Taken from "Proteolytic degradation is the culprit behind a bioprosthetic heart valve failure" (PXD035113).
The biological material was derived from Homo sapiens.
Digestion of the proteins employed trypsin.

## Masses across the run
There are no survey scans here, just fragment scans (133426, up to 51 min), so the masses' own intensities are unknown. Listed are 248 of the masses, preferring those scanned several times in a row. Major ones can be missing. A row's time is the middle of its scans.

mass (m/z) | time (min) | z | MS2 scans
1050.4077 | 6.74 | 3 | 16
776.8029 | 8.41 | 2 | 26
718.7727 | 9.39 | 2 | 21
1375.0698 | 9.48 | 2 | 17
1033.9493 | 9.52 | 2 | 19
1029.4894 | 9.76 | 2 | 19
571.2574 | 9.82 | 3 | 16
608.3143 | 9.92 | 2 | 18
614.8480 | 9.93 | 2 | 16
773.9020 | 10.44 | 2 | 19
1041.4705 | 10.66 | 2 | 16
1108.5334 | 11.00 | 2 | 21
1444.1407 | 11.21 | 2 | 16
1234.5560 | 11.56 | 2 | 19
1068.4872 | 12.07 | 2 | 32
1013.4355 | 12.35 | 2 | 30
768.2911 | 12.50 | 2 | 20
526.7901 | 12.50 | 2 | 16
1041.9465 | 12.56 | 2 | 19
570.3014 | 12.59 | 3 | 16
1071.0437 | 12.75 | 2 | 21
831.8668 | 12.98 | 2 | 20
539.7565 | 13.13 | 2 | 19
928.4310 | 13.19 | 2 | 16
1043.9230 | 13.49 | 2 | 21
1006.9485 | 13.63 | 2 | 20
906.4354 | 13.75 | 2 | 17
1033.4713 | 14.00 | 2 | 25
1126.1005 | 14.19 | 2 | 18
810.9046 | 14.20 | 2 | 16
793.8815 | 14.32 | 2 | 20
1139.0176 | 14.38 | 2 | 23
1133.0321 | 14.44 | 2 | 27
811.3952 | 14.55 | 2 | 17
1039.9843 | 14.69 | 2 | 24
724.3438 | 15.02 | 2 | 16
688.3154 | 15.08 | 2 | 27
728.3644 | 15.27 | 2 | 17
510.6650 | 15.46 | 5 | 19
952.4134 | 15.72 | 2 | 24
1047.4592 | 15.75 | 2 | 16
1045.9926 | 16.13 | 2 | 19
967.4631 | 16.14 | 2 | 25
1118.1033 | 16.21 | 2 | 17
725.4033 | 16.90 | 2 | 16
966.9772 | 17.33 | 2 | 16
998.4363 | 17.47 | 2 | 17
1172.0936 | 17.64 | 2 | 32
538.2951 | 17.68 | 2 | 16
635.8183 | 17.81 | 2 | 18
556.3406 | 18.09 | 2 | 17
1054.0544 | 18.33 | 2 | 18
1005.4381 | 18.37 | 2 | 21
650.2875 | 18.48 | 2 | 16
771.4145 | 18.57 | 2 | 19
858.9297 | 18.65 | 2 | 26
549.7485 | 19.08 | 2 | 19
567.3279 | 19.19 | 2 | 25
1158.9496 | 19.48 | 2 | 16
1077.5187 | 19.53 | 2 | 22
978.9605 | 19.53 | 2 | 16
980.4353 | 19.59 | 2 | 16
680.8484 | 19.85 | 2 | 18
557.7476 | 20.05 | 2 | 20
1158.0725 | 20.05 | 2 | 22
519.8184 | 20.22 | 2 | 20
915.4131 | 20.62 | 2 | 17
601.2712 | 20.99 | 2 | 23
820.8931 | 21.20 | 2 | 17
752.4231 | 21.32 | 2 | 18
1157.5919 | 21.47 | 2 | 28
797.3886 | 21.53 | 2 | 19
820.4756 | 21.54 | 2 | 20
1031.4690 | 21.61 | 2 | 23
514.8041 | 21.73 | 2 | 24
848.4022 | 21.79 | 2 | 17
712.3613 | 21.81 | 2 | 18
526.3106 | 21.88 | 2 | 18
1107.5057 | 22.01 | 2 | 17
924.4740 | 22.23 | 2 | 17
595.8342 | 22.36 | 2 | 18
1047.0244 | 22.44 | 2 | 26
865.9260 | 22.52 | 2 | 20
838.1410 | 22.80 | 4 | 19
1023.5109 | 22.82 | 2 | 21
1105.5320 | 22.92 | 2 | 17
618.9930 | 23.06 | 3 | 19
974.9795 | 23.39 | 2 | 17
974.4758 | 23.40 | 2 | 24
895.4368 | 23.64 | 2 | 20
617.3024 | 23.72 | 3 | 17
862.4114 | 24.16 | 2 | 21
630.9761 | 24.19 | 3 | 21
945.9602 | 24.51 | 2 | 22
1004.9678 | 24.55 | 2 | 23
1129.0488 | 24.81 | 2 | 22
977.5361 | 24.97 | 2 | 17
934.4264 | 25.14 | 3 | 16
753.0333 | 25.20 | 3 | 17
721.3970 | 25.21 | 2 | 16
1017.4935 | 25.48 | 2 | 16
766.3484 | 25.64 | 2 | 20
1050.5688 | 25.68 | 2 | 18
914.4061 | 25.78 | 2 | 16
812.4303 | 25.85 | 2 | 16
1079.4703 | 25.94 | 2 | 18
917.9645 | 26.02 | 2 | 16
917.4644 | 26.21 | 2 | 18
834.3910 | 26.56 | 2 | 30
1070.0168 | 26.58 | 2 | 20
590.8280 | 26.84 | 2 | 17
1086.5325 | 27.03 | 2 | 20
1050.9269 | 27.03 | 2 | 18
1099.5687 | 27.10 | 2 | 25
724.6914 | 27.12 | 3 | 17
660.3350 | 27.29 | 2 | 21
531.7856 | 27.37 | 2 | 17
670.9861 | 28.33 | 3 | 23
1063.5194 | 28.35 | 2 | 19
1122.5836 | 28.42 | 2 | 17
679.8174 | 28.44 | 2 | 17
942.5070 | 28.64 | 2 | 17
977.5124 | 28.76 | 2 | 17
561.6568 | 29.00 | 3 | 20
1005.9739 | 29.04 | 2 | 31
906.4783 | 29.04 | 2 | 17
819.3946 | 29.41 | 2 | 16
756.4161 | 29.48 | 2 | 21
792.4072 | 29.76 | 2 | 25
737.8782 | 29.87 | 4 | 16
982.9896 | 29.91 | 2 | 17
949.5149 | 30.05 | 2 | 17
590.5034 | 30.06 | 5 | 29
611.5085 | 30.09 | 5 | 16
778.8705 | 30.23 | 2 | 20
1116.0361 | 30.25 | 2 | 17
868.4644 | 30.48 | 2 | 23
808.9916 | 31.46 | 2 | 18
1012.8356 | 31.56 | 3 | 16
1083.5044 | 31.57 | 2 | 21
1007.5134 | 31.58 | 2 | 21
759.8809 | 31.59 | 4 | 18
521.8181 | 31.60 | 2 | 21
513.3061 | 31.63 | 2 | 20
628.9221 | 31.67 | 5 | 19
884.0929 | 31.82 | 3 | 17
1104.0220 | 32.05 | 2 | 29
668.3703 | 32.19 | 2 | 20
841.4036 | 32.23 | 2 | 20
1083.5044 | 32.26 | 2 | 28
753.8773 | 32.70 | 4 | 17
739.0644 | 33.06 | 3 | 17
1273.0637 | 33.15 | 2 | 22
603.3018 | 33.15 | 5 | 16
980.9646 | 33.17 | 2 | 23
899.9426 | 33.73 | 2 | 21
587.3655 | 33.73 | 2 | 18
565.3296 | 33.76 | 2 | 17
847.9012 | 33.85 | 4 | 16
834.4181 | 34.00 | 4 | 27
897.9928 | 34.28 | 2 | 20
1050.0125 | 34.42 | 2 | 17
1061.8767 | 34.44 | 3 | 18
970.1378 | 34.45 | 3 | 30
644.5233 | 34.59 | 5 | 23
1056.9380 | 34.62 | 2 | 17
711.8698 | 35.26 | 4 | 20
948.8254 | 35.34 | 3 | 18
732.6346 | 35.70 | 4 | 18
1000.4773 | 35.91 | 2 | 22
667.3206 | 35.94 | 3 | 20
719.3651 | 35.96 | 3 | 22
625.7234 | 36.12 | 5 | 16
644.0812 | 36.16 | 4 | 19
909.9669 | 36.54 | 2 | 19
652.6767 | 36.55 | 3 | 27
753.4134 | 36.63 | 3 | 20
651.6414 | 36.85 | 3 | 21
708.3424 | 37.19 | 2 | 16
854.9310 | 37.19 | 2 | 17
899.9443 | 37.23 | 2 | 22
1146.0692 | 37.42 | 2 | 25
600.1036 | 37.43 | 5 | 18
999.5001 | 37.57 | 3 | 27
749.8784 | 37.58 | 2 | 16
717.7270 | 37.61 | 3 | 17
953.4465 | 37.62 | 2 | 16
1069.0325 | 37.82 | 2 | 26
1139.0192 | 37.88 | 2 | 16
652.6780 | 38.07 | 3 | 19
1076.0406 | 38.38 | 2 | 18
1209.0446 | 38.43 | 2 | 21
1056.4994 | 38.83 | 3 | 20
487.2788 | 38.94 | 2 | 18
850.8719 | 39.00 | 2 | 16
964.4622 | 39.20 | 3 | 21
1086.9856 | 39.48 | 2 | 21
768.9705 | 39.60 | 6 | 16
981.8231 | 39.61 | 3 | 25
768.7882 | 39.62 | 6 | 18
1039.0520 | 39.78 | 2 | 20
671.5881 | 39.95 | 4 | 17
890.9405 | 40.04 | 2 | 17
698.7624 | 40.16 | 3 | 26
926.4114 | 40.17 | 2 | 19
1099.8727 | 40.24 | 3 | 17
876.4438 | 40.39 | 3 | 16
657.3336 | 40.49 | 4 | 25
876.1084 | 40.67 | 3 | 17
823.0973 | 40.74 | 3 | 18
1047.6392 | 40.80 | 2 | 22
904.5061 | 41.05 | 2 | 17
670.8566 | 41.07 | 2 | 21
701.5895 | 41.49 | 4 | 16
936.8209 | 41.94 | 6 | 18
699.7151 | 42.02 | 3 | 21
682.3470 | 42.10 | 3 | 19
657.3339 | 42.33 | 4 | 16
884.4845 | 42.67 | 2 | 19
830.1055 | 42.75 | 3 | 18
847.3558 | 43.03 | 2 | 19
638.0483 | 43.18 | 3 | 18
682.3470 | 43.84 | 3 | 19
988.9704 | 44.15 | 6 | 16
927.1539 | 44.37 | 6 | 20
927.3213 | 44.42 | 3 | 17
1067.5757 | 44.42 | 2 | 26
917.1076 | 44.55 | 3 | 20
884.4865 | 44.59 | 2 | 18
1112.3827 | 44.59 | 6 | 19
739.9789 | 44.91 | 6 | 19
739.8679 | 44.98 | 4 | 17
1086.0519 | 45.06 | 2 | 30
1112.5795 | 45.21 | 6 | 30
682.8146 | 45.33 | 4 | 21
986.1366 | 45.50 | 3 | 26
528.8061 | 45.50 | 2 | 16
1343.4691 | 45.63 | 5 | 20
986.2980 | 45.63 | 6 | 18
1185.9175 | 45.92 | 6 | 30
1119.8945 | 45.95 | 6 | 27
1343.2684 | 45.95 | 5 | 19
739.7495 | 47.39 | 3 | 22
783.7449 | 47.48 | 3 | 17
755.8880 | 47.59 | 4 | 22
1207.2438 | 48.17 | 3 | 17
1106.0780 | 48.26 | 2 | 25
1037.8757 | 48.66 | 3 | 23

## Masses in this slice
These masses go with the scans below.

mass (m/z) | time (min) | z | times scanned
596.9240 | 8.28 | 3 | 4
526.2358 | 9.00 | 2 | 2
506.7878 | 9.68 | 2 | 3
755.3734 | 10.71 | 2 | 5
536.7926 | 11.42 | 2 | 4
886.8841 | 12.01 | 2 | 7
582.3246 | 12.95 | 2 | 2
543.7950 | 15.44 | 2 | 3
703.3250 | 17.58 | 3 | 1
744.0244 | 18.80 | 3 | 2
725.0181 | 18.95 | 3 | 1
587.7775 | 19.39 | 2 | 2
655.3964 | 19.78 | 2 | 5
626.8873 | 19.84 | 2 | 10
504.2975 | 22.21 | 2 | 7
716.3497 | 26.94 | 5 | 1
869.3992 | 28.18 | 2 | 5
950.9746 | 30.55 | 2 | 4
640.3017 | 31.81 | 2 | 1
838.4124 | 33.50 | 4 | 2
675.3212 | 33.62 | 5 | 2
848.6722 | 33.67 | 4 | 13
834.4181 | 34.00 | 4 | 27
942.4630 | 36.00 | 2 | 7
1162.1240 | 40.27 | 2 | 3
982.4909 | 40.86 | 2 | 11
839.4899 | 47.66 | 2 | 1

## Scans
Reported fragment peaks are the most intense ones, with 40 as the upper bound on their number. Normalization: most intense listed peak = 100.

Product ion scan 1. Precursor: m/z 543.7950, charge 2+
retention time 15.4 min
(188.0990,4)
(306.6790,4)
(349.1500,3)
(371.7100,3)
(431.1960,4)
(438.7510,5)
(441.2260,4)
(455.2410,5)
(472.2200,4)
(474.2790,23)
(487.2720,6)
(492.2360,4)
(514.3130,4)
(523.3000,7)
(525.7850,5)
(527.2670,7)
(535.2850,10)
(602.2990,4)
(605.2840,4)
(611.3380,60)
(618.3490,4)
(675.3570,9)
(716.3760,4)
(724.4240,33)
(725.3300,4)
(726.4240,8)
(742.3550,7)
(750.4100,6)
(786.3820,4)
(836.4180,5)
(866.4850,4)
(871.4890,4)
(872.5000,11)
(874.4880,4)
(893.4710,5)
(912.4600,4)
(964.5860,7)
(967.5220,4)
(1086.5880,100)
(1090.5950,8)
Proposed sequence: NTFIHGNKR
Estimated confidence: very high, 99%
Ions assigned:
* 455.2410 = int(FIHG)
* 474.2790 = y(4)
* 535.2850 = p-NH3++
* 611.3380 = y(5)
* 724.4240 = y(6)
* 871.4890 = y(7)
* 912.4600 = b(8)
* 1086.5880 = p

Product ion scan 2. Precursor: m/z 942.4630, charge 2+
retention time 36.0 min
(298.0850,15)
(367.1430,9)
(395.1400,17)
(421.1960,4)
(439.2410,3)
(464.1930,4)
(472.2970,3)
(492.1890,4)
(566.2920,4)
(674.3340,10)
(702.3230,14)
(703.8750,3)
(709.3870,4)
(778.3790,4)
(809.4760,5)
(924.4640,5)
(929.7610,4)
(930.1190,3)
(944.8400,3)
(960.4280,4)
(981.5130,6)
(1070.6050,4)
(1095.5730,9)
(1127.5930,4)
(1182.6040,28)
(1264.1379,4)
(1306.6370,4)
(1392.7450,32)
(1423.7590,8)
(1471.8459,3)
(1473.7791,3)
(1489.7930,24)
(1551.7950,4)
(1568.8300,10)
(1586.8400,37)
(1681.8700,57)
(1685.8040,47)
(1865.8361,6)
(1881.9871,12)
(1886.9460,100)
Proposed sequence: C[+39.9949]GPPPPISNGDTTSFLLK
Estimated confidence: low, 40%
Ions assigned:
* 298.0850 = b(3)
* 367.1430 = a(4)
* 395.1400 = b(4)
* 464.1930 = a(5)
* 492.1890 = b(5)
* 566.2920 = int(PPISNG)
* 674.3340 = a(7)
* 702.3230 = b(7)
* 809.4760 = y(7)
* 960.4280 = b(10)
* 981.5130 = y(9)
* 1095.5730 = y(10)
* 1182.6040 = y(11)
* 1392.7450 = y(13)
* 1489.7930 = y(14)
* 1568.8300 = y(15)-H2O
* 1586.8400 = y(15)

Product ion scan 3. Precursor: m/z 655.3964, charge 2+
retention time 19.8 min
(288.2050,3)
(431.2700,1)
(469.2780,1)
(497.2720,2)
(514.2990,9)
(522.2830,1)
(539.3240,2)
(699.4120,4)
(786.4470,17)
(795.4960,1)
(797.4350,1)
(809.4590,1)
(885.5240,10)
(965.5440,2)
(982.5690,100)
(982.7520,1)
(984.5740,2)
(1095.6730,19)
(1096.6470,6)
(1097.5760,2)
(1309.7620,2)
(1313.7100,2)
Proposed sequence: TLLPVSK[+57.0215]PEIR
Estimated confidence: moderate, 75%
Ions assigned:
* 288.2050 = y(2)
* 469.2780 = int(PVSK[+57.0215])
* 497.2720 = y(4)-NH3
* 514.2990 = y(4)
* 539.3240 = y(9)-H2O++
* 699.4120 = y(5)
* 786.4470 = y(6)
* 885.5240 = y(7)
* 965.5440 = y(8)-NH3
* 982.5690 = y(8)
* 1095.6730 = y(9)

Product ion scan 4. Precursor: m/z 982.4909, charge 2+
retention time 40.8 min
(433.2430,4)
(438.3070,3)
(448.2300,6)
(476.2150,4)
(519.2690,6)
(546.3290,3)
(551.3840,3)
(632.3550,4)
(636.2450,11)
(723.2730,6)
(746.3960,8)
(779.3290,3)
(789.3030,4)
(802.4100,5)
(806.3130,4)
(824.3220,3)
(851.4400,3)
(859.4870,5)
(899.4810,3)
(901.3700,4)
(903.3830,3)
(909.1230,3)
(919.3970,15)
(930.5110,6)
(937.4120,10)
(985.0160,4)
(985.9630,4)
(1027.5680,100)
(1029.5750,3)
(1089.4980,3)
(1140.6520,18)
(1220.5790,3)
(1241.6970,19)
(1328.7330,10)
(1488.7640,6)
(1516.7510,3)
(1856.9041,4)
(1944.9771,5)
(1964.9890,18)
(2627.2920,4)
Proposed sequence: DFVNC[+57.0215]STLPALNLASWR
Estimated confidence: very high, 99%
Ions assigned:
* 448.2300 = y(3)
* 476.2150 = b(4)
* 519.2690 = y(4)
* 632.3550 = y(5)
* 636.2450 = b(5)
* 723.2730 = b(6)
* 746.3960 = y(6)
* 806.3130 = b(7)-H2O
* 824.3220 = b(7)
* 851.4400 = y(15)++
* 859.4870 = y(7)
* 919.3970 = b(8)-H2O
* 930.5110 = y(8)
* 937.4120 = b(8)
* 1027.5680 = y(9)
* 1140.6520 = y(10)
* 1241.6970 = y(11)
* 1328.7330 = y(12)
* 1488.7640 = y(13)
* 1516.7510 = b(14)

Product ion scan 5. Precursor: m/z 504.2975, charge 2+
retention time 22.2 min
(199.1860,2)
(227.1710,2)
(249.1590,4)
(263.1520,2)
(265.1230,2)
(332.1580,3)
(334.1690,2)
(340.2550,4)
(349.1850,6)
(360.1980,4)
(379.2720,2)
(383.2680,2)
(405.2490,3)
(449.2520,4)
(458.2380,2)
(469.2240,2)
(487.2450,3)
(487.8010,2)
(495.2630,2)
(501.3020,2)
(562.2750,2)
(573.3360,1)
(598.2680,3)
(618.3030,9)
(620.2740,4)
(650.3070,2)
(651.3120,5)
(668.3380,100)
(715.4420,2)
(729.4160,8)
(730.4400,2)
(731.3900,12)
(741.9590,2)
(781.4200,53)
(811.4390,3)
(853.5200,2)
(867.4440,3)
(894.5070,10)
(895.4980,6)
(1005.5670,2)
Proposed sequence: ILLTFSTGR
Estimated confidence: high, 85%
Ions assigned:
* 227.1710 = b(2)
* 340.2550 = b(3)
* 651.3120 = y(6)-NH3
* 668.3380 = y(6)
* 781.4200 = y(7)
* 894.5070 = y(8)

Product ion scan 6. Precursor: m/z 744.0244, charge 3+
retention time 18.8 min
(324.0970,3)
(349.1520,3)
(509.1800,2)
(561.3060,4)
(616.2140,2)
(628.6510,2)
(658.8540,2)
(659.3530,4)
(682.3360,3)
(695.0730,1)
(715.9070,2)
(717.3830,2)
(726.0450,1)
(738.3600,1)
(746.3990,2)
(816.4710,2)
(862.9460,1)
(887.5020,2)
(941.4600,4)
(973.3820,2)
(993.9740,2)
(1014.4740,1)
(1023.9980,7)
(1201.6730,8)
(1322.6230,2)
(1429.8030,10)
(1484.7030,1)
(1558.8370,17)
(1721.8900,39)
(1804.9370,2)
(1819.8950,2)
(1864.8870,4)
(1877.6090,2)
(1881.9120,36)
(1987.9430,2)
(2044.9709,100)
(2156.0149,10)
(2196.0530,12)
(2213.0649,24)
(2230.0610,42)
Proposed sequence: GQYC[+57.0215]YELDEK[+57.0215]AVRPGYPK
Estimated confidence: low, 45%
Also possible: GQYC[+57.0215]YELDE[+57.0215]KAVRPGYPK [very low, 25%]
The peaks do not settle the modification site.
Ions assigned for the leading candidate:
* 349.1520 = b(3)
* 509.1800 = b(4)
* 561.3060 = y(5)
* 658.8540 = y(11)++
* 682.3360 = y(16)+++
* 738.3600 = p-NH3+++
* 816.4710 = y(7)
* 887.5020 = y(8)
* 941.4600 = y(15)++
* 993.9740 = b(16)++
* 1014.4740 = y(16)-NH3++
* 1201.6730 = y(10)
* 1429.8030 = y(12)
* 1558.8370 = y(13)
* 1721.8900 = y(14)
* 1864.8870 = y(15)-NH3
* 1881.9120 = y(15)
* 2044.9709 = y(16)
* 2156.0149 = y(17)-NH3
* 2230.0610 = p

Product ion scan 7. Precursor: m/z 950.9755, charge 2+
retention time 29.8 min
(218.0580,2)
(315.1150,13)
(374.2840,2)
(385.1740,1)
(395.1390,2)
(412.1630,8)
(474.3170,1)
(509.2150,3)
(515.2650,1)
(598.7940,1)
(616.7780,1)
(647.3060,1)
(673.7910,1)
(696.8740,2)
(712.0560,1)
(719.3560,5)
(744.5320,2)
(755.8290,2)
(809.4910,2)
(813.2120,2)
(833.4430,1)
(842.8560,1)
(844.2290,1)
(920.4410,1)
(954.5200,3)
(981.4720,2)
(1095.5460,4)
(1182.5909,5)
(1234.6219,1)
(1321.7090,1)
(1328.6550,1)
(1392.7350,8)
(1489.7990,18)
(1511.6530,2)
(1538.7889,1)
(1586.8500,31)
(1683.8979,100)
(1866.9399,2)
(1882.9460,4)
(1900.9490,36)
Proposed sequence: C[+57.0215]GPPPPISNGDTTSFLLK
Estimated confidence: high, 90%
Ions assigned:
* 218.0580 = b(2)
* 315.1150 = b(3)
* 412.1630 = b(4)
* 509.2150 = b(5)
* 696.8740 = y(13)++
* 719.3560 = b(7)
* 809.4910 = y(7)
* 833.4430 = y(16)-H2O++
* 920.4410 = b(9)
* 1182.5909 = y(11)
* 1392.7350 = y(13)
* 1489.7990 = y(14)
* 1511.6530 = b(15)-NH3
* 1586.8500 = y(15)
* 1683.8979 = y(16)
* 1900.9490 = p

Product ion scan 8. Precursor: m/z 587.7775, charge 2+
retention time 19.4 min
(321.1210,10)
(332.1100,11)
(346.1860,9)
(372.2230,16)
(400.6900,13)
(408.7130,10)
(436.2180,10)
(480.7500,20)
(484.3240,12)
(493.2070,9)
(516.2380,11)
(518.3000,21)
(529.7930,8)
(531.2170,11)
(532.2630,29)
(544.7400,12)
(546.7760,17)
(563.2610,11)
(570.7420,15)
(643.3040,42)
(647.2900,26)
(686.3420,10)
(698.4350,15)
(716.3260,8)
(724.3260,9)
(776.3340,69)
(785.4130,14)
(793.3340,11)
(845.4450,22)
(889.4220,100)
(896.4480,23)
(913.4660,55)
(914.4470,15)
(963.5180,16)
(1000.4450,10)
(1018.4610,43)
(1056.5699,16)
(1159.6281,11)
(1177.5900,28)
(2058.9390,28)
Proposed sequence: [+57.0215]-VELEDWNGR
Estimated confidence: high, 90%
Ions assigned:
* 346.1860 = y(3)
* 532.2630 = y(4)
* 643.3040 = b(5)
* 647.2900 = y(5)
* 776.3340 = y(6)
* 889.4220 = y(7)
* 1000.4450 = b(8)
* 1018.4610 = y(8)

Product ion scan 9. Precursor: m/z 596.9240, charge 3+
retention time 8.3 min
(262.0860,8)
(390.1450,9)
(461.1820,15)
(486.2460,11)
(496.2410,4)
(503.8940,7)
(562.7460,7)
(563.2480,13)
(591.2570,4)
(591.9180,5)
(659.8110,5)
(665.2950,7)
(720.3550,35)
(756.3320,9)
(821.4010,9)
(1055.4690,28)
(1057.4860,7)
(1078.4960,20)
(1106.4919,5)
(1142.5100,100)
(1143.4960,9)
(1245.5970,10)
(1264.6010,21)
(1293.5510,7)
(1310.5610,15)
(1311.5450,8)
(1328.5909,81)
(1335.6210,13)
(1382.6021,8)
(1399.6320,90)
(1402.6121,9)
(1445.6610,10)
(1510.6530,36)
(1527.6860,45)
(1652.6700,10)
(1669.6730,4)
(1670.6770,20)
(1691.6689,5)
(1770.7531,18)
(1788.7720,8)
Proposed sequence: TC[+57.0215]QAWSSM[+15.9949]TPHSHSR
Estimated confidence: very high, 99%
Ions assigned:
* 262.0860 = b(2)
* 390.1450 = b(3)
* 461.1820 = b(4)
* 486.2460 = y(4)
* 562.7460 = y(10)-H2O++
* 563.2480 = y(10)-NH3++
* 591.2570 = p-NH3+++
* 720.3550 = y(6)
* 821.4010 = y(7)
* 1055.4690 = y(9)
* 1142.5100 = y(10)
* 1310.5610 = y(11)-H2O
* 1311.5450 = y(11)-NH3
* 1328.5909 = y(11)
* 1335.6210 = y(12)-CH4SO
* 1382.6021 = y(12)-NH3
* 1399.6320 = y(12)
* 1510.6530 = y(13)-NH3
* 1527.6860 = y(13)
* 1670.6770 = y(14)-NH3

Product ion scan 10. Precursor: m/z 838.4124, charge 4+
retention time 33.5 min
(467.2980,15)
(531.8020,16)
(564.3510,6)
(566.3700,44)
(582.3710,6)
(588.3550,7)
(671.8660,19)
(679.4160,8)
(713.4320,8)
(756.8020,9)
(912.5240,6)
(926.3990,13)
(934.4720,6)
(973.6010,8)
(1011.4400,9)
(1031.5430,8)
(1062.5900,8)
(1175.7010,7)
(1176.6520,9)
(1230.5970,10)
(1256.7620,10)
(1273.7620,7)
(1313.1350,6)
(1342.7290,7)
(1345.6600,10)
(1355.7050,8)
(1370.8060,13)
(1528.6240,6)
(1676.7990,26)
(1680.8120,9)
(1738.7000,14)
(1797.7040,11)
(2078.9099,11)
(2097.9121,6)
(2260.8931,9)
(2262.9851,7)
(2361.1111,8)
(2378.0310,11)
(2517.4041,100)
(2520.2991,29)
Proposed sequence: unassigned

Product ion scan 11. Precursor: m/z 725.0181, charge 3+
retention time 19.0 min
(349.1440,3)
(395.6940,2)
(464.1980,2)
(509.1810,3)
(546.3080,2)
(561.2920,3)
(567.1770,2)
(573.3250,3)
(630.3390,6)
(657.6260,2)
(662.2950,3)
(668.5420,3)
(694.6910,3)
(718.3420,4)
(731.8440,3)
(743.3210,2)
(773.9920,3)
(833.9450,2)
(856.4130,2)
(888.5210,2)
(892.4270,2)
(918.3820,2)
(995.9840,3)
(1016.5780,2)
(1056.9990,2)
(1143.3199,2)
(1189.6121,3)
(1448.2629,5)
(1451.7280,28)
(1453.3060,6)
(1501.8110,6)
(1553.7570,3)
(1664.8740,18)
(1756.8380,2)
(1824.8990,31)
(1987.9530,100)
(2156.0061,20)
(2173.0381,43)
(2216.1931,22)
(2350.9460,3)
Proposed sequence: GQYC[+57.0215]YELDEKAVRPGYPK
Estimated confidence: high, 90%
Ions assigned:
* 349.1440 = b(3)
* 509.1810 = b(4)
* 561.2920 = y(5)
* 630.3390 = y(11)++
* 1501.8110 = y(13)
* 1664.8740 = y(14)
* 1824.8990 = y(15)
* 1987.9530 = y(16)
* 2173.0381 = p

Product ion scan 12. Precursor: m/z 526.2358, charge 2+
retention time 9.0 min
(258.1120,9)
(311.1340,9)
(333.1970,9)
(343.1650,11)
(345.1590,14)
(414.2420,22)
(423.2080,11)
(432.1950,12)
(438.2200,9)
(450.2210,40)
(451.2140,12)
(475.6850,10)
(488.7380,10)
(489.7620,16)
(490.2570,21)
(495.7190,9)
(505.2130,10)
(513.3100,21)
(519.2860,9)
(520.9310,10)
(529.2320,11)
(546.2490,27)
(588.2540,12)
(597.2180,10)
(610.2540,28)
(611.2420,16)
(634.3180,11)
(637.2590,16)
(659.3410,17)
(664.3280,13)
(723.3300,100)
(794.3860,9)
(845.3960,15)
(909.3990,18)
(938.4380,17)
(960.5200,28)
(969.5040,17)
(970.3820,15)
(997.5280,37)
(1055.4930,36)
Proposed sequence: AAN[+0.9840]ALC[+57.0215]AGM[+15.9949]R
Estimated confidence: very high, 99%
Ions assigned:
* 258.1120 = b(3)
* 311.1340 = b(4)-H2O
* 450.2210 = y(4)
* 546.2490 = y(5)-CH4SO
* 610.2540 = y(5)
* 659.3410 = y(6)-CH4SO
* 723.3300 = y(6)
* 794.3860 = y(7)
* 909.3990 = y(8)

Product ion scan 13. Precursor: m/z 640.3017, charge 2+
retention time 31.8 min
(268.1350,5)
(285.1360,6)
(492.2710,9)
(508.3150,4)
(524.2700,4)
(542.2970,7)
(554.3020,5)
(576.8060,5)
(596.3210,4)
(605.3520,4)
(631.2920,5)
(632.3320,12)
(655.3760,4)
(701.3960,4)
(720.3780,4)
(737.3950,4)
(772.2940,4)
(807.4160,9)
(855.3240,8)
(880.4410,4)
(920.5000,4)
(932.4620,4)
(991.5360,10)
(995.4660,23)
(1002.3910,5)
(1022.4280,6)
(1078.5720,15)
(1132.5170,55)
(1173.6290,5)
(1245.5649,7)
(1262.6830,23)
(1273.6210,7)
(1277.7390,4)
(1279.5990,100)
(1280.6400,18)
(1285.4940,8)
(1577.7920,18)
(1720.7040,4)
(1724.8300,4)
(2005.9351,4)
Proposed sequence: FHDNEETFLK
Estimated confidence: moderate, 80%
Ions assigned:
* 285.1360 = b(2)
* 508.3150 = y(4)
* 631.2920 = p-H2O++
* 772.2940 = b(6)
* 855.3240 = b(7)-H2O
* 880.4410 = y(7)
* 995.4660 = y(8)
* 1002.3910 = b(8)-H2O
* 1132.5170 = y(9)
* 1279.5990 = p

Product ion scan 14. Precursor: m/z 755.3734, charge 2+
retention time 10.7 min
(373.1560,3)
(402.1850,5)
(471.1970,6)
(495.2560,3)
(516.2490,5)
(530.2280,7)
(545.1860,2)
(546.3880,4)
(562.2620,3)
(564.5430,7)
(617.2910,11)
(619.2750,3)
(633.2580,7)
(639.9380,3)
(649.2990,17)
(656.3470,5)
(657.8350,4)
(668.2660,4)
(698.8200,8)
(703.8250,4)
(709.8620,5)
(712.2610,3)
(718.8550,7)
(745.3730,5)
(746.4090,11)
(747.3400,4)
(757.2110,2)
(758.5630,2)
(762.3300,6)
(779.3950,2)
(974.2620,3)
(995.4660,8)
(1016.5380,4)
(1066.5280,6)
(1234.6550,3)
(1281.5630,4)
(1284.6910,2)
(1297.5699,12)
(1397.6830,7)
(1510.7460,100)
Proposed sequence: IVAC[+57.0215]ASYKPSREE
Estimated confidence: very high, 99%
Ions assigned:
* 617.2910 = y(5)
* 649.2990 = y(11)++
* 698.8200 = y(12)++
* 745.3730 = y(6)
* 747.3400 = b(7)-H2O
* 995.4660 = y(8)
* 1066.5280 = y(9)
* 1297.5699 = y(11)

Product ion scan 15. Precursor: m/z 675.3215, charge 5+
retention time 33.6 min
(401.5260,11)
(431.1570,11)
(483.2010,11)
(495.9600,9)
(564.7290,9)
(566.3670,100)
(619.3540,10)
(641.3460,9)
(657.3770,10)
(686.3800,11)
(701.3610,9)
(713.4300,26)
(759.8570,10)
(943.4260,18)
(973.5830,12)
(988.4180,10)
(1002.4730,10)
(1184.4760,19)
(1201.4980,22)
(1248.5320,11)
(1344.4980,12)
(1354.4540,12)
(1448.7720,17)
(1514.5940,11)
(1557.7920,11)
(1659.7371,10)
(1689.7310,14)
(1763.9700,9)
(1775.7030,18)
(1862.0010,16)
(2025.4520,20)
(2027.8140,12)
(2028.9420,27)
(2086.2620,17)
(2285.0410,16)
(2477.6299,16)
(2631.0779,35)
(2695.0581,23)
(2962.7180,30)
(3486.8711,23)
Proposed sequence: SC[+57.0215]DKTHTC[+57.0215]PPC[+57.0215]PAPELLGGPSVFLFPPKPK with a calcium ion in place of two protons (+37.947 Da) (unlocalised)
Estimated confidence: low, 40%
Ions assigned:
* 566.3670 = y(5)
* 657.3770 = y(12)++
* 713.4300 = y(6)
* 973.5830 = y(8)
* 1184.4760 = b(10)
* 1344.4980 = b(11)
* 1763.9700 = y(16)

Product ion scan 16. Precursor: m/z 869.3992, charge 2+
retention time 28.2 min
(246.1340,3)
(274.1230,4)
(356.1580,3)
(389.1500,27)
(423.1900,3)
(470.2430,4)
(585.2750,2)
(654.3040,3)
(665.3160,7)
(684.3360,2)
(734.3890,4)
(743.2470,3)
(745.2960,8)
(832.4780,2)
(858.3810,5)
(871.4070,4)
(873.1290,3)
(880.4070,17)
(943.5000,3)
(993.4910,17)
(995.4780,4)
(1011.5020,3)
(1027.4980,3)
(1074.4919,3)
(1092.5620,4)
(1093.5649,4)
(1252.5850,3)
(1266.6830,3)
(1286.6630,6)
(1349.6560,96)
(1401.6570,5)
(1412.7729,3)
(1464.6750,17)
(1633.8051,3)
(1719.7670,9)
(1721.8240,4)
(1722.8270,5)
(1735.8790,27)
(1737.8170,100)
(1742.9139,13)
Proposed sequence: C[+57.0215]LDPC[+57.0215]VISQEIM[+15.9949]EK
Estimated confidence: very high, 99%
Ions assigned:
* 274.1230 = b(2)
* 389.1500 = b(3)
* 423.1900 = y(3)
* 470.2430 = int(PC[+57.0215]VI)
* 665.3160 = y(5)
* 745.2960 = b(6)
* 858.3810 = b(7)
* 880.4070 = y(7)
* 993.4910 = y(8)
* 1092.5620 = y(9)
* 1093.5649 = y(9) isotope
* 1252.5850 = y(10)
* 1349.6560 = y(11)
* 1464.6750 = y(12)

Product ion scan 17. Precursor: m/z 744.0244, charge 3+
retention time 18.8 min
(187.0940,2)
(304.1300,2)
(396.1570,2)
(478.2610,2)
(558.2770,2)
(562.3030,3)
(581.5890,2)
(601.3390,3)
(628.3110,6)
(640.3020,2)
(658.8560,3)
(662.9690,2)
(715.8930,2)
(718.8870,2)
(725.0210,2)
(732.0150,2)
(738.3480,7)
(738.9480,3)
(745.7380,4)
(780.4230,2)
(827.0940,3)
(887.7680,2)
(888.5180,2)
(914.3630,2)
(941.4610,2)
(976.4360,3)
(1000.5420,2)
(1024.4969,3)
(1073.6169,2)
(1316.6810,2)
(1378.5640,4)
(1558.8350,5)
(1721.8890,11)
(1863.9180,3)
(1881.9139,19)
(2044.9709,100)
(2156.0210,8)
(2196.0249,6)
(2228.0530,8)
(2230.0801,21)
Proposed sequence: GQYC[+57.0215]YELDEK[+57.0215]AVRPGYPK
Estimated confidence: very low, 20%
Also possible: GQYC[+57.0215]YELDE[+57.0215]KAVRPGYPK [very low, 10%]
The peaks do not settle the modification site.
Ions assigned for the leading candidate:
* 601.3390 = y(10)++
* 658.8560 = y(11)++
* 725.0210 = y(17)+++
* 738.3480 = p-NH3+++
* 914.3630 = b(7)
* 941.4610 = y(15)++
* 1316.6810 = y(11)
* 1558.8350 = y(13)
* 1721.8890 = y(14)
* 1863.9180 = y(15)-H2O
* 1881.9139 = y(15)
* 2044.9709 = y(16)
* 2156.0210 = y(17)-NH3

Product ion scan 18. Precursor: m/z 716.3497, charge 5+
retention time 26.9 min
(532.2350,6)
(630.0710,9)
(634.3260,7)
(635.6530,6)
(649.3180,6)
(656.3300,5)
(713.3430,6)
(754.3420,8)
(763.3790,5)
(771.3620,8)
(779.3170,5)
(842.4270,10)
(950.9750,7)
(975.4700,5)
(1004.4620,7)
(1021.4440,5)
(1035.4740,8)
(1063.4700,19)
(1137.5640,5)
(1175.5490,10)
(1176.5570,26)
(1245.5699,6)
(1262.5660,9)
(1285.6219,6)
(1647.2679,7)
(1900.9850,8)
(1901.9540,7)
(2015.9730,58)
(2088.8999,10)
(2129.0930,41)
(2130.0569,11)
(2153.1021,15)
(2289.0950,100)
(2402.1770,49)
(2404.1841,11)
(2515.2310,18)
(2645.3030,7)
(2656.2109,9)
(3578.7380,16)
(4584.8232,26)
Proposed sequence: [+57.0215]-NLNEKDYELLC[+57.0215]LDGTRKPVEEYANC[+57.0215]HLAR
Estimated confidence: very low, 30%
Ions assigned:
* 532.2350 = b(8)++
* 634.3260 = y(16)+++
* 656.3300 = b(5)
* 754.3420 = b(6)-NH3
* 771.3620 = b(6)
* 950.9750 = y(16)++
* 1004.4620 = y(8)
* 1035.4740 = a(8)
* 1063.4700 = b(8)
* 1176.5570 = b(9)
* 1262.5660 = y(10)
* 1647.2679 = y(27)++
* 2015.9730 = y(17)
* 2129.0930 = y(18)
* 2289.0950 = y(19)
* 2402.1770 = y(20)
* 2515.2310 = y(21)

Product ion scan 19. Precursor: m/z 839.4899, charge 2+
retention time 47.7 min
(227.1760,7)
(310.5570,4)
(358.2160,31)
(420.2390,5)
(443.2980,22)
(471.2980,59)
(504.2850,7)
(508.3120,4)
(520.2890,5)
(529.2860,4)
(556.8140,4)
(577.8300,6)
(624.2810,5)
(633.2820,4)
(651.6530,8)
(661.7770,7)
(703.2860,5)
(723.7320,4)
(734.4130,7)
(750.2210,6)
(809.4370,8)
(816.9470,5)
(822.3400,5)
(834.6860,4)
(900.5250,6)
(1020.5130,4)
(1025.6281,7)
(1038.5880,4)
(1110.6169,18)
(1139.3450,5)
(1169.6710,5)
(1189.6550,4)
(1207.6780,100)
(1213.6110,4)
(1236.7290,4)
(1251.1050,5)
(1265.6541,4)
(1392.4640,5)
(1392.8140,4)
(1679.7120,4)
Proposed sequence: LPFLYRPRFNARK
Estimated confidence: moderate, 80%
Ions assigned:
* 358.2160 = b(3)
* 471.2980 = b(4)
* 734.4130 = y(11)++
* 1207.6780 = y(9)

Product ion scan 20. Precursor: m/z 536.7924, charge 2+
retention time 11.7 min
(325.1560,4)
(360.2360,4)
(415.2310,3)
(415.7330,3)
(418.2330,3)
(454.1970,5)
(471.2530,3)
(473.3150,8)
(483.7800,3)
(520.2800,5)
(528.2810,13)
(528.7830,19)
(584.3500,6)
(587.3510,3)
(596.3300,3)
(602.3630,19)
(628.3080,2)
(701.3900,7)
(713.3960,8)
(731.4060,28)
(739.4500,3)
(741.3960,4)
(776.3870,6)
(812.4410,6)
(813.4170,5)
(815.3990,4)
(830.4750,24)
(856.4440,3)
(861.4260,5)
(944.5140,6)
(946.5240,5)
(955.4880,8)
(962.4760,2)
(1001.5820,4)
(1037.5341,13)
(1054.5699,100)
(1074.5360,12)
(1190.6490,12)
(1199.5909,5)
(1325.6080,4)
Proposed sequence: QNVEELKGR
Estimated confidence: very high, 99%
Ions assigned:
* 360.2360 = y(3)
* 454.1970 = b(4)-NH3
* 473.3150 = y(4)
* 528.2810 = p-NH3++
* 584.3500 = y(5)-H2O
* 602.3630 = y(5)
* 713.3960 = y(6)-H2O
* 731.4060 = y(6)
* 830.4750 = y(7)
* 944.5140 = y(8)

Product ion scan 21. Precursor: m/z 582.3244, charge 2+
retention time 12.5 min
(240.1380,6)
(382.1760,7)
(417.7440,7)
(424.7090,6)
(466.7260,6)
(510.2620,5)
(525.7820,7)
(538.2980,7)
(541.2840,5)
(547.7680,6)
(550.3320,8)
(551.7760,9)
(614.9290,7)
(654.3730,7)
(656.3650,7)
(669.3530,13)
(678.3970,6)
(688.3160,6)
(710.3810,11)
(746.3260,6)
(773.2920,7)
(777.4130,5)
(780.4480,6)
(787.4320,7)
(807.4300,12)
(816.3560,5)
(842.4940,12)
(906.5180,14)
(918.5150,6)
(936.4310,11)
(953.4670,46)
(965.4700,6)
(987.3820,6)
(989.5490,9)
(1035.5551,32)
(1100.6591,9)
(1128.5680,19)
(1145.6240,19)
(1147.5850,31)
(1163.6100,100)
Proposed sequence: KEVEQVYLR
Estimated confidence: very high, 99%
Ions assigned:
* 240.1380 = b(2)-H2O
* 550.3320 = y(4)
* 678.3970 = y(5)
* 807.4300 = y(6)
* 906.5180 = y(7)
* 989.5490 = b(8)
* 1035.5551 = y(8)

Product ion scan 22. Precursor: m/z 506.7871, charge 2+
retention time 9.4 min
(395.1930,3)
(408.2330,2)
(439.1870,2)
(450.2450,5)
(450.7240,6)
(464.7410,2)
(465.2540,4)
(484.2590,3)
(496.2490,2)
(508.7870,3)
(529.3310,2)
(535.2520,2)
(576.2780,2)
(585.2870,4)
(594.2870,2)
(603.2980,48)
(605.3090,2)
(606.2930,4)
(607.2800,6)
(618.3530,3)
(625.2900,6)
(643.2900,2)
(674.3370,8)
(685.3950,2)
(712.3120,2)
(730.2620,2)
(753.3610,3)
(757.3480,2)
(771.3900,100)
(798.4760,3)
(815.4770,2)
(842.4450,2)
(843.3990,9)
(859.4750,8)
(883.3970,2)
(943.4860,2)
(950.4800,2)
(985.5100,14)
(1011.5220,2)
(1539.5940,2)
Proposed sequence: IKPAPETEK
Estimated confidence: very high, 99%
Ions assigned:
* 395.1930 = int(PAPE)
* 450.2450 = y(8)++
* 585.2870 = y(5)-H2O
* 603.2980 = y(5)
* 618.3530 = b(6)-H2O
* 674.3370 = y(6)
* 771.3900 = y(7)

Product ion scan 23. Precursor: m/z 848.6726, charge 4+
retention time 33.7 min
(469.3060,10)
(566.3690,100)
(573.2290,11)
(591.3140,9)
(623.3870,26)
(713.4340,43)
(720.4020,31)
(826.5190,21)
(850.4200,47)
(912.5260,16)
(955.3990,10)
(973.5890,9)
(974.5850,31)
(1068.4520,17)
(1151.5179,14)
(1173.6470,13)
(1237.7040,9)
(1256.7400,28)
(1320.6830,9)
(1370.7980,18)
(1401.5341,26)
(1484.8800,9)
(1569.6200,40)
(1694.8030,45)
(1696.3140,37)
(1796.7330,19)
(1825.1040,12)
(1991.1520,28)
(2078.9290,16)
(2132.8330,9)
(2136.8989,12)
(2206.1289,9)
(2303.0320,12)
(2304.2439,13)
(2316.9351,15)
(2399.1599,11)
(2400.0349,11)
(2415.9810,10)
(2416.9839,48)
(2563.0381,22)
Proposed sequence: [+57.0215]-SC[+57.0215]DKTHTC[+57.0215]PPC[+57.0215]PAPELLGGPSVFLFPPKPK
Estimated confidence: very low, 15%
Also possible: SC[+57.0215]DKTH[+57.0215]TC[+57.0215]PPC[+57.0215]PAPELLGGPSVFLFPPKPK [very low, 10%]; SC[+57.0215]DK[+57.0215]THTC[+57.0215]PPC[+57.0215]PAPELLGGPSVFLFPPKPK [very low, 5%]
The peaks do not settle the modification site.
Ions assigned for the leading candidate:
* 469.3060 = y(4)
* 566.3690 = y(5)
* 713.4340 = y(6)
* 826.5190 = y(7)
* 973.5890 = y(8)
* 1068.4520 = b(19)++
* 1151.5179 = b(21)-H2O++
* 1256.7400 = y(11)
* 1370.7980 = y(13)
* 1401.5341 = b(11)
* 1569.6200 = b(13)
* 1991.1520 = y(19)
* 2078.9290 = b(18)
* 2303.0320 = b(21)-NH3

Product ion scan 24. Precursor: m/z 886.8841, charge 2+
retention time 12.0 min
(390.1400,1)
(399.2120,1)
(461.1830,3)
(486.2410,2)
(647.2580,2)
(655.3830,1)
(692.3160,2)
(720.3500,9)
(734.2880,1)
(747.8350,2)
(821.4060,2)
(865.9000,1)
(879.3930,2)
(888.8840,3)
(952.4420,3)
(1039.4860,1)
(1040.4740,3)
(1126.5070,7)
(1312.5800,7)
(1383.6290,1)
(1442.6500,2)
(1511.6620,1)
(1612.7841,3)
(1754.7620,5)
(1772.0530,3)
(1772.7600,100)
Relative to scan 9, this peptide measures about 16.00 Da lighter. Recurring here: scan 9's b(3), b(4), y(4), y(6) and y(7). Shifted by that mass: scan 9's y(9) to 1039.4860, y(10) to 1126.5070, y(11) to 1312.5800, y(12) to 1383.6290, y(13) to 1511.6620.
Proposed sequence: TC[+57.0215]QAWSSMTPHSHSR
Estimated confidence: very high, 99%
Ions assigned:
* 390.1400 = b(3)
* 399.2120 = y(3)
* 461.1830 = b(4)
* 486.2410 = y(4)
* 647.2580 = b(5)
* 692.3160 = y(12)++
* 720.3500 = y(6)
* 734.2880 = b(6)
* 747.8350 = y(13)-NH3++
* 821.4060 = y(7)
* 952.4420 = y(8)
* 1039.4860 = y(9)
* 1126.5070 = y(10)
* 1312.5800 = y(11)
* 1383.6290 = y(12)
* 1511.6620 = y(13)
* 1772.7600 = p

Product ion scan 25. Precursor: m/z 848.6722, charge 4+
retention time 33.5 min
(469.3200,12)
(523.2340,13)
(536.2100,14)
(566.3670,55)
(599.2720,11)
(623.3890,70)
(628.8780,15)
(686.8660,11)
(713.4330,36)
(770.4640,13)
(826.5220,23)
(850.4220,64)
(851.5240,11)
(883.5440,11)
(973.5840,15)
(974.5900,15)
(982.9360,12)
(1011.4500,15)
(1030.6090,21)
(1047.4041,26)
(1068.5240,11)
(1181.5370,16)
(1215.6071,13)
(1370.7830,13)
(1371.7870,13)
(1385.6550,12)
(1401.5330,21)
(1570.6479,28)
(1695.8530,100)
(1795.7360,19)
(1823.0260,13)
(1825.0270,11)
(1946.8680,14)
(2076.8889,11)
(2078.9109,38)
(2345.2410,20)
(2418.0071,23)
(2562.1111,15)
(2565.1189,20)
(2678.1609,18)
Proposed sequence: SC[+57.0215]DKTH[+57.0215]TC[+57.0215]PPC[+57.0215]PAPELLGGPSVFLFPPKPK
Estimated confidence: very low, 10%
Also possible: [+57.0215]-SC[+57.0215]DKTHTC[+57.0215]PPC[+57.0215]PAPELLGGPSVFLFPPKPK [very low, 10%]; SC[+57.0215]DK[+57.0215]THTC[+57.0215]PPC[+57.0215]PAPELLGGPSVFLFPPKPK [very low, 10%]
The peaks do not settle the modification site.
Ions assigned for the leading candidate:
* 469.3200 = y(4)
* 523.2340 = int(PPC[+57.0215]PA)
* 566.3670 = y(5)
* 628.8780 = y(11)++
* 713.4330 = y(6)
* 826.5220 = y(7)
* 973.5840 = y(8)
* 974.5900 = y(8) isotope
* 1011.4500 = b(17)++
* 1047.4041 = b(8)
* 1370.7830 = y(13)
* 1371.7870 = y(13) isotope
* 1401.5330 = b(11)
* 1795.7360 = b(15)
* 1823.0260 = y(17)
* 2078.9109 = b(18)
* 2345.2410 = y(22)

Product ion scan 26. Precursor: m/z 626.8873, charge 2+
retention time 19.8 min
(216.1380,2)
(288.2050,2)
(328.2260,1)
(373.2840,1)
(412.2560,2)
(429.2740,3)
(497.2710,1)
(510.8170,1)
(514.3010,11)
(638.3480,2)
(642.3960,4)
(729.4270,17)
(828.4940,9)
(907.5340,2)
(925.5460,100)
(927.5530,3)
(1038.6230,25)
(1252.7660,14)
Proposed sequence: TLLPVSKPEIR
Estimated confidence: very high, 99%
Ions assigned:
* 288.2050 = y(2)
* 328.2260 = b(3)
* 412.2560 = int(PVSK)
* 497.2710 = y(4)-NH3
* 510.8170 = y(9)-H2O++
* 514.3010 = y(4)
* 638.3480 = int(PVSKPE)
* 642.3960 = y(5)
* 729.4270 = y(6)
* 828.4940 = y(7)
* 907.5340 = y(8)-H2O
* 925.5460 = y(8)
* 1038.6230 = y(9)
* 1252.7660 = p

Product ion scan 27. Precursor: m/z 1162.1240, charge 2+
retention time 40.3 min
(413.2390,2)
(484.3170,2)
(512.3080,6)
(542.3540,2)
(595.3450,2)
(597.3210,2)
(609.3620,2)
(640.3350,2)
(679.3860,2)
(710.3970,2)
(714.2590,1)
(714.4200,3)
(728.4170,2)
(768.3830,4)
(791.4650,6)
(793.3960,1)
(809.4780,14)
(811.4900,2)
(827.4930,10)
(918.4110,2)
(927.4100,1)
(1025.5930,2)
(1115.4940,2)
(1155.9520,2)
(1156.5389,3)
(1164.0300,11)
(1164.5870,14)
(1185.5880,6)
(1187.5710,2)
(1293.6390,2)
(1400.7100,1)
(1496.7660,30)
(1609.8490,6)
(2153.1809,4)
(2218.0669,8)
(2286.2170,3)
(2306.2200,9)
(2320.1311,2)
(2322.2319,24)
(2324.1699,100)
Proposed sequence: LGEIVTTIPTIGFNVETVEYK
Estimated confidence: high, 90%
Ions assigned:
* 413.2390 = b(4)
* 484.3170 = a(5)
* 512.3080 = b(5)
* 595.3450 = b(6)-H2O
* 768.3830 = y(6)
* 809.4780 = b(8)-H2O
* 827.4930 = b(8)
* 1025.5930 = b(10)
* 1185.5880 = y(10)
* 1496.7660 = y(13)
* 1609.8490 = y(14)

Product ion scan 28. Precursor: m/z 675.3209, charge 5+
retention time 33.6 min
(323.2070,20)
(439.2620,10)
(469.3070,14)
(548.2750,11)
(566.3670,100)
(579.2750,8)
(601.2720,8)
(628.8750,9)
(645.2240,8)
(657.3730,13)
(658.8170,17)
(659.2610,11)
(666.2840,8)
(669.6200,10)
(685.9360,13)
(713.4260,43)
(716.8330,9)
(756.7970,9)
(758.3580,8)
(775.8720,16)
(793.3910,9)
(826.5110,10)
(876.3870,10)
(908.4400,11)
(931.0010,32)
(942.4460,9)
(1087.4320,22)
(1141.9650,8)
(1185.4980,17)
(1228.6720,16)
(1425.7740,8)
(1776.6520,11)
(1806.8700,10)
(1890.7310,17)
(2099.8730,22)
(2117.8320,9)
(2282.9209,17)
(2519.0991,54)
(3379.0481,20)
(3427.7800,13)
Proposed sequence: SC[+57.0215]DKTHTC[+57.0215]PPC[+57.0215]PAPELLGGPSVFLFPPKPK + a calcium ion in place of two protons (+37.947 Da) (site open)
Estimated confidence: low, 40%
Ions assigned:
* 323.2070 = int(PPK)
* 469.3070 = y(4)
* 566.3670 = y(5)
* 628.8750 = y(11)++
* 657.3730 = y(12)++
* 713.4260 = y(6)
* 756.7970 = b(13)++
* 826.5110 = y(7)
* 931.0010 = y(17)++
* 1087.4320 = b(9)
* 1141.9650 = b(21)-H2O++
* 1776.6520 = b(15)
* 2282.9209 = b(21)-H2O

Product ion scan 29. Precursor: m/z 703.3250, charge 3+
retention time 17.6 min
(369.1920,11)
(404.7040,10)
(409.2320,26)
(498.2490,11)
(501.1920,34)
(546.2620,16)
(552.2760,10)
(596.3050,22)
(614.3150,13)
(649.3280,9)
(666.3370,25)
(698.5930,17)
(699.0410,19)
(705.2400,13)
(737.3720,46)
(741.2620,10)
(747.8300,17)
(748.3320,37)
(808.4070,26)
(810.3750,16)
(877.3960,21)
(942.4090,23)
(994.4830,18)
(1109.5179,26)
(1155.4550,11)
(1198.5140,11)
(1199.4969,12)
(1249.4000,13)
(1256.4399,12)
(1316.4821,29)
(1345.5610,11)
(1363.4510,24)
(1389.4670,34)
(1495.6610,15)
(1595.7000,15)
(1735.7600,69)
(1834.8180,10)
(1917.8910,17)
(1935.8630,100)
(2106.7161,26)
Proposed sequence: AT[-18.0106]TVTGTPC[+57.0215]QDWAAQEPHR
Estimated confidence: low, 40%
Also possible: ATT[-18.0106]VTGTPC[+57.0215]QDWAAQEPHR [low, 40%]; ATTVT[-18.0106]GTPC[+57.0215]QDWAAQEPHR [very low, 5%]
The peaks do not settle the modification site.
Ions assigned for the leading candidate:
* 369.1920 = y(6)++
* 404.7040 = y(7)++
* 409.2320 = y(3)
* 546.2620 = y(9)-H2O++
* 596.3050 = b(7)-H2O
* 614.3150 = b(7)
* 666.3370 = y(5)
* 737.3720 = y(6)
* 747.8300 = y(12)++
* 808.4070 = y(7)
* 877.3960 = y(15)++
* 994.4830 = y(8)
* 1109.5179 = y(9)
* 1595.7000 = y(13)
* 1735.7600 = y(15)-H2O
* 1834.8180 = y(16)-H2O
* 1935.8630 = y(17)-H2O

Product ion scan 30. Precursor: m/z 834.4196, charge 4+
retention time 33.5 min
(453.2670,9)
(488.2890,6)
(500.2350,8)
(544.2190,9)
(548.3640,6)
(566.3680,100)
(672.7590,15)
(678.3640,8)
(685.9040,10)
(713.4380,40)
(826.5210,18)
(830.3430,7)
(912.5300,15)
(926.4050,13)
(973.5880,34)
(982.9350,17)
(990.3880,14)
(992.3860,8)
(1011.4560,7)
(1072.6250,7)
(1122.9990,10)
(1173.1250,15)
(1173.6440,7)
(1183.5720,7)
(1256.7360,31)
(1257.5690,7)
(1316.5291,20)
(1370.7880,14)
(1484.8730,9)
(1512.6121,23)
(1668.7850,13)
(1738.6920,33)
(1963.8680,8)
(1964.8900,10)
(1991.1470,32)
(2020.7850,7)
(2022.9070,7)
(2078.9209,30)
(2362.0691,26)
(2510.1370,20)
Proposed sequence: SC[+57.0215]DKTHTC[+57.0215]PPC[+57.0215]PAPELLGGPSVFLFPPKPK
Estimated confidence: high, 90%
Ions assigned:
* 544.2190 = b(9)++
* 566.3680 = y(5)
* 672.7590 = b(11)++
* 685.9040 = y(13)++
* 713.4380 = y(6)
* 826.5210 = y(7)
* 830.3430 = b(7)
* 926.4050 = b(16)++
* 973.5880 = y(8)
* 982.9350 = b(17)++
* 990.3880 = b(8)
* 1011.4560 = b(18)++
* 1122.9990 = b(21)-H2O++
* 1173.1250 = y(22)++
* 1256.7360 = y(11)
* 1370.7880 = y(13)
* 1512.6121 = b(13)
* 1738.6920 = b(15)
* 1964.8900 = b(17)
* 1991.1470 = y(19)
* 2078.9209 = b(19)
* 2362.0691 = b(22)

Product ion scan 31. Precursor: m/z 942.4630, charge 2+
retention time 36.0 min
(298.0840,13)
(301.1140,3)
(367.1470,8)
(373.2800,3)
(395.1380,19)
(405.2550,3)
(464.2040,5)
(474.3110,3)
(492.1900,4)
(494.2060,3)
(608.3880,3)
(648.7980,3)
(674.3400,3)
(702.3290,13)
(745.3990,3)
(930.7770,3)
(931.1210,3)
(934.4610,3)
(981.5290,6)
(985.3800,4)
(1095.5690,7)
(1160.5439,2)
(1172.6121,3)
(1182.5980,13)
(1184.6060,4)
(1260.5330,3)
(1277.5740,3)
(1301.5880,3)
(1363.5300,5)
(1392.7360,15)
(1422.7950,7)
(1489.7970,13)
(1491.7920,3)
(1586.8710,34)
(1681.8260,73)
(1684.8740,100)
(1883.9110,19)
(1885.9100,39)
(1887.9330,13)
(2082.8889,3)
Proposed sequence: C[+39.9949]GPPPPISNGDTTSFLLK
Estimated confidence: low, 40%
Ions assigned:
* 298.0840 = b(3)
* 373.2800 = y(3)
* 395.1380 = b(4)
* 492.1900 = b(5)
* 702.3290 = b(7)
* 745.3990 = y(14)++
* 981.5290 = y(9)
* 1095.5690 = y(10)
* 1182.5980 = y(11)
* 1260.5330 = b(13)-NH3
* 1392.7360 = y(13)
* 1489.7970 = y(14)
* 1883.9110 = p

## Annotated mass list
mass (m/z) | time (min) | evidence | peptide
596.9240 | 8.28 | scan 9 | TC[+57.0215]QAWSSM[+15.9949]TPHSHSR
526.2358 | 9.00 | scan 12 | AAN[+0.9840]ALC[+57.0215]AGM[+15.9949]R
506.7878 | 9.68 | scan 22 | IKPAPETEK
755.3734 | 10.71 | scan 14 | IVAC[+57.0215]ASYKPSREE
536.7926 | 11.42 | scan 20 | QNVEELKGR
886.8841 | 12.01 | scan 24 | TC[+57.0215]QAWSSMTPHSHSR
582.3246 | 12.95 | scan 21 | KEVEQVYLR
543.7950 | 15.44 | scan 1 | NTFIHGNKR
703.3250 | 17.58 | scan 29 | AT[-18.0106]TVTGTPC[+57.0215]QDWAAQEPHR (site uncertain)
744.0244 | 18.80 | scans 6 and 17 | GQYC[+57.0215]YELDEK[+57.0215]AVRPGYPK (only a guess)
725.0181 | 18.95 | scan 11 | GQYC[+57.0215]YELDEKAVRPGYPK
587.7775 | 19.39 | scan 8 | [+57.0215]-VELEDWNGR
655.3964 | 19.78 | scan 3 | TLLPVSK[+57.0215]PEIR (uncertain)
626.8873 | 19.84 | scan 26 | TLLPVSKPEIR
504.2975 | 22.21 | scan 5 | ILLTFSTGR
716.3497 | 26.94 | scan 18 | [+57.0215]-NLNEKDYELLC[+57.0215]LDGTRKPVEEYANC[+57.0215]HLAR (only a guess)
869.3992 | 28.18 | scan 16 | C[+57.0215]LDPC[+57.0215]VISQEIM[+15.9949]EK
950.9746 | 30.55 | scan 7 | C[+57.0215]GPPPPISNGDTTSFLLK
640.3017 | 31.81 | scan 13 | FHDNEETFLK (uncertain)
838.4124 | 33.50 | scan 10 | unknown
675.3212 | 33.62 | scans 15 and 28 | SC[+57.0215]DKTHTC[+57.0215]PPC[+57.0215]PAPELLGGPSVFLFPPKPK and a calcium ion in place of two protons (+37.947 Da), position not fixed by the fragments (only a guess)
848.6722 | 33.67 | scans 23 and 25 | [+57.0215]-SC[+57.0215]DKTHTC[+57.0215]PPC[+57.0215]PAPELLGGPSVFLFPPKPK (only a guess)
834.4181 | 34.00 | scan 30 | SC[+57.0215]DKTHTC[+57.0215]PPC[+57.0215]PAPELLGGPSVFLFPPKPK
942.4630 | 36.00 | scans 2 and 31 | C[+39.9949]GPPPPISNGDTTSFLLK (only a guess)
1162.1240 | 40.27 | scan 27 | LGEIVTTIPTIGFNVETVEYK
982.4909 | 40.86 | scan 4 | DFVNC[+57.0215]STLPALNLASWR
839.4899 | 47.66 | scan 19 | LPFLYRPRFNARK (uncertain)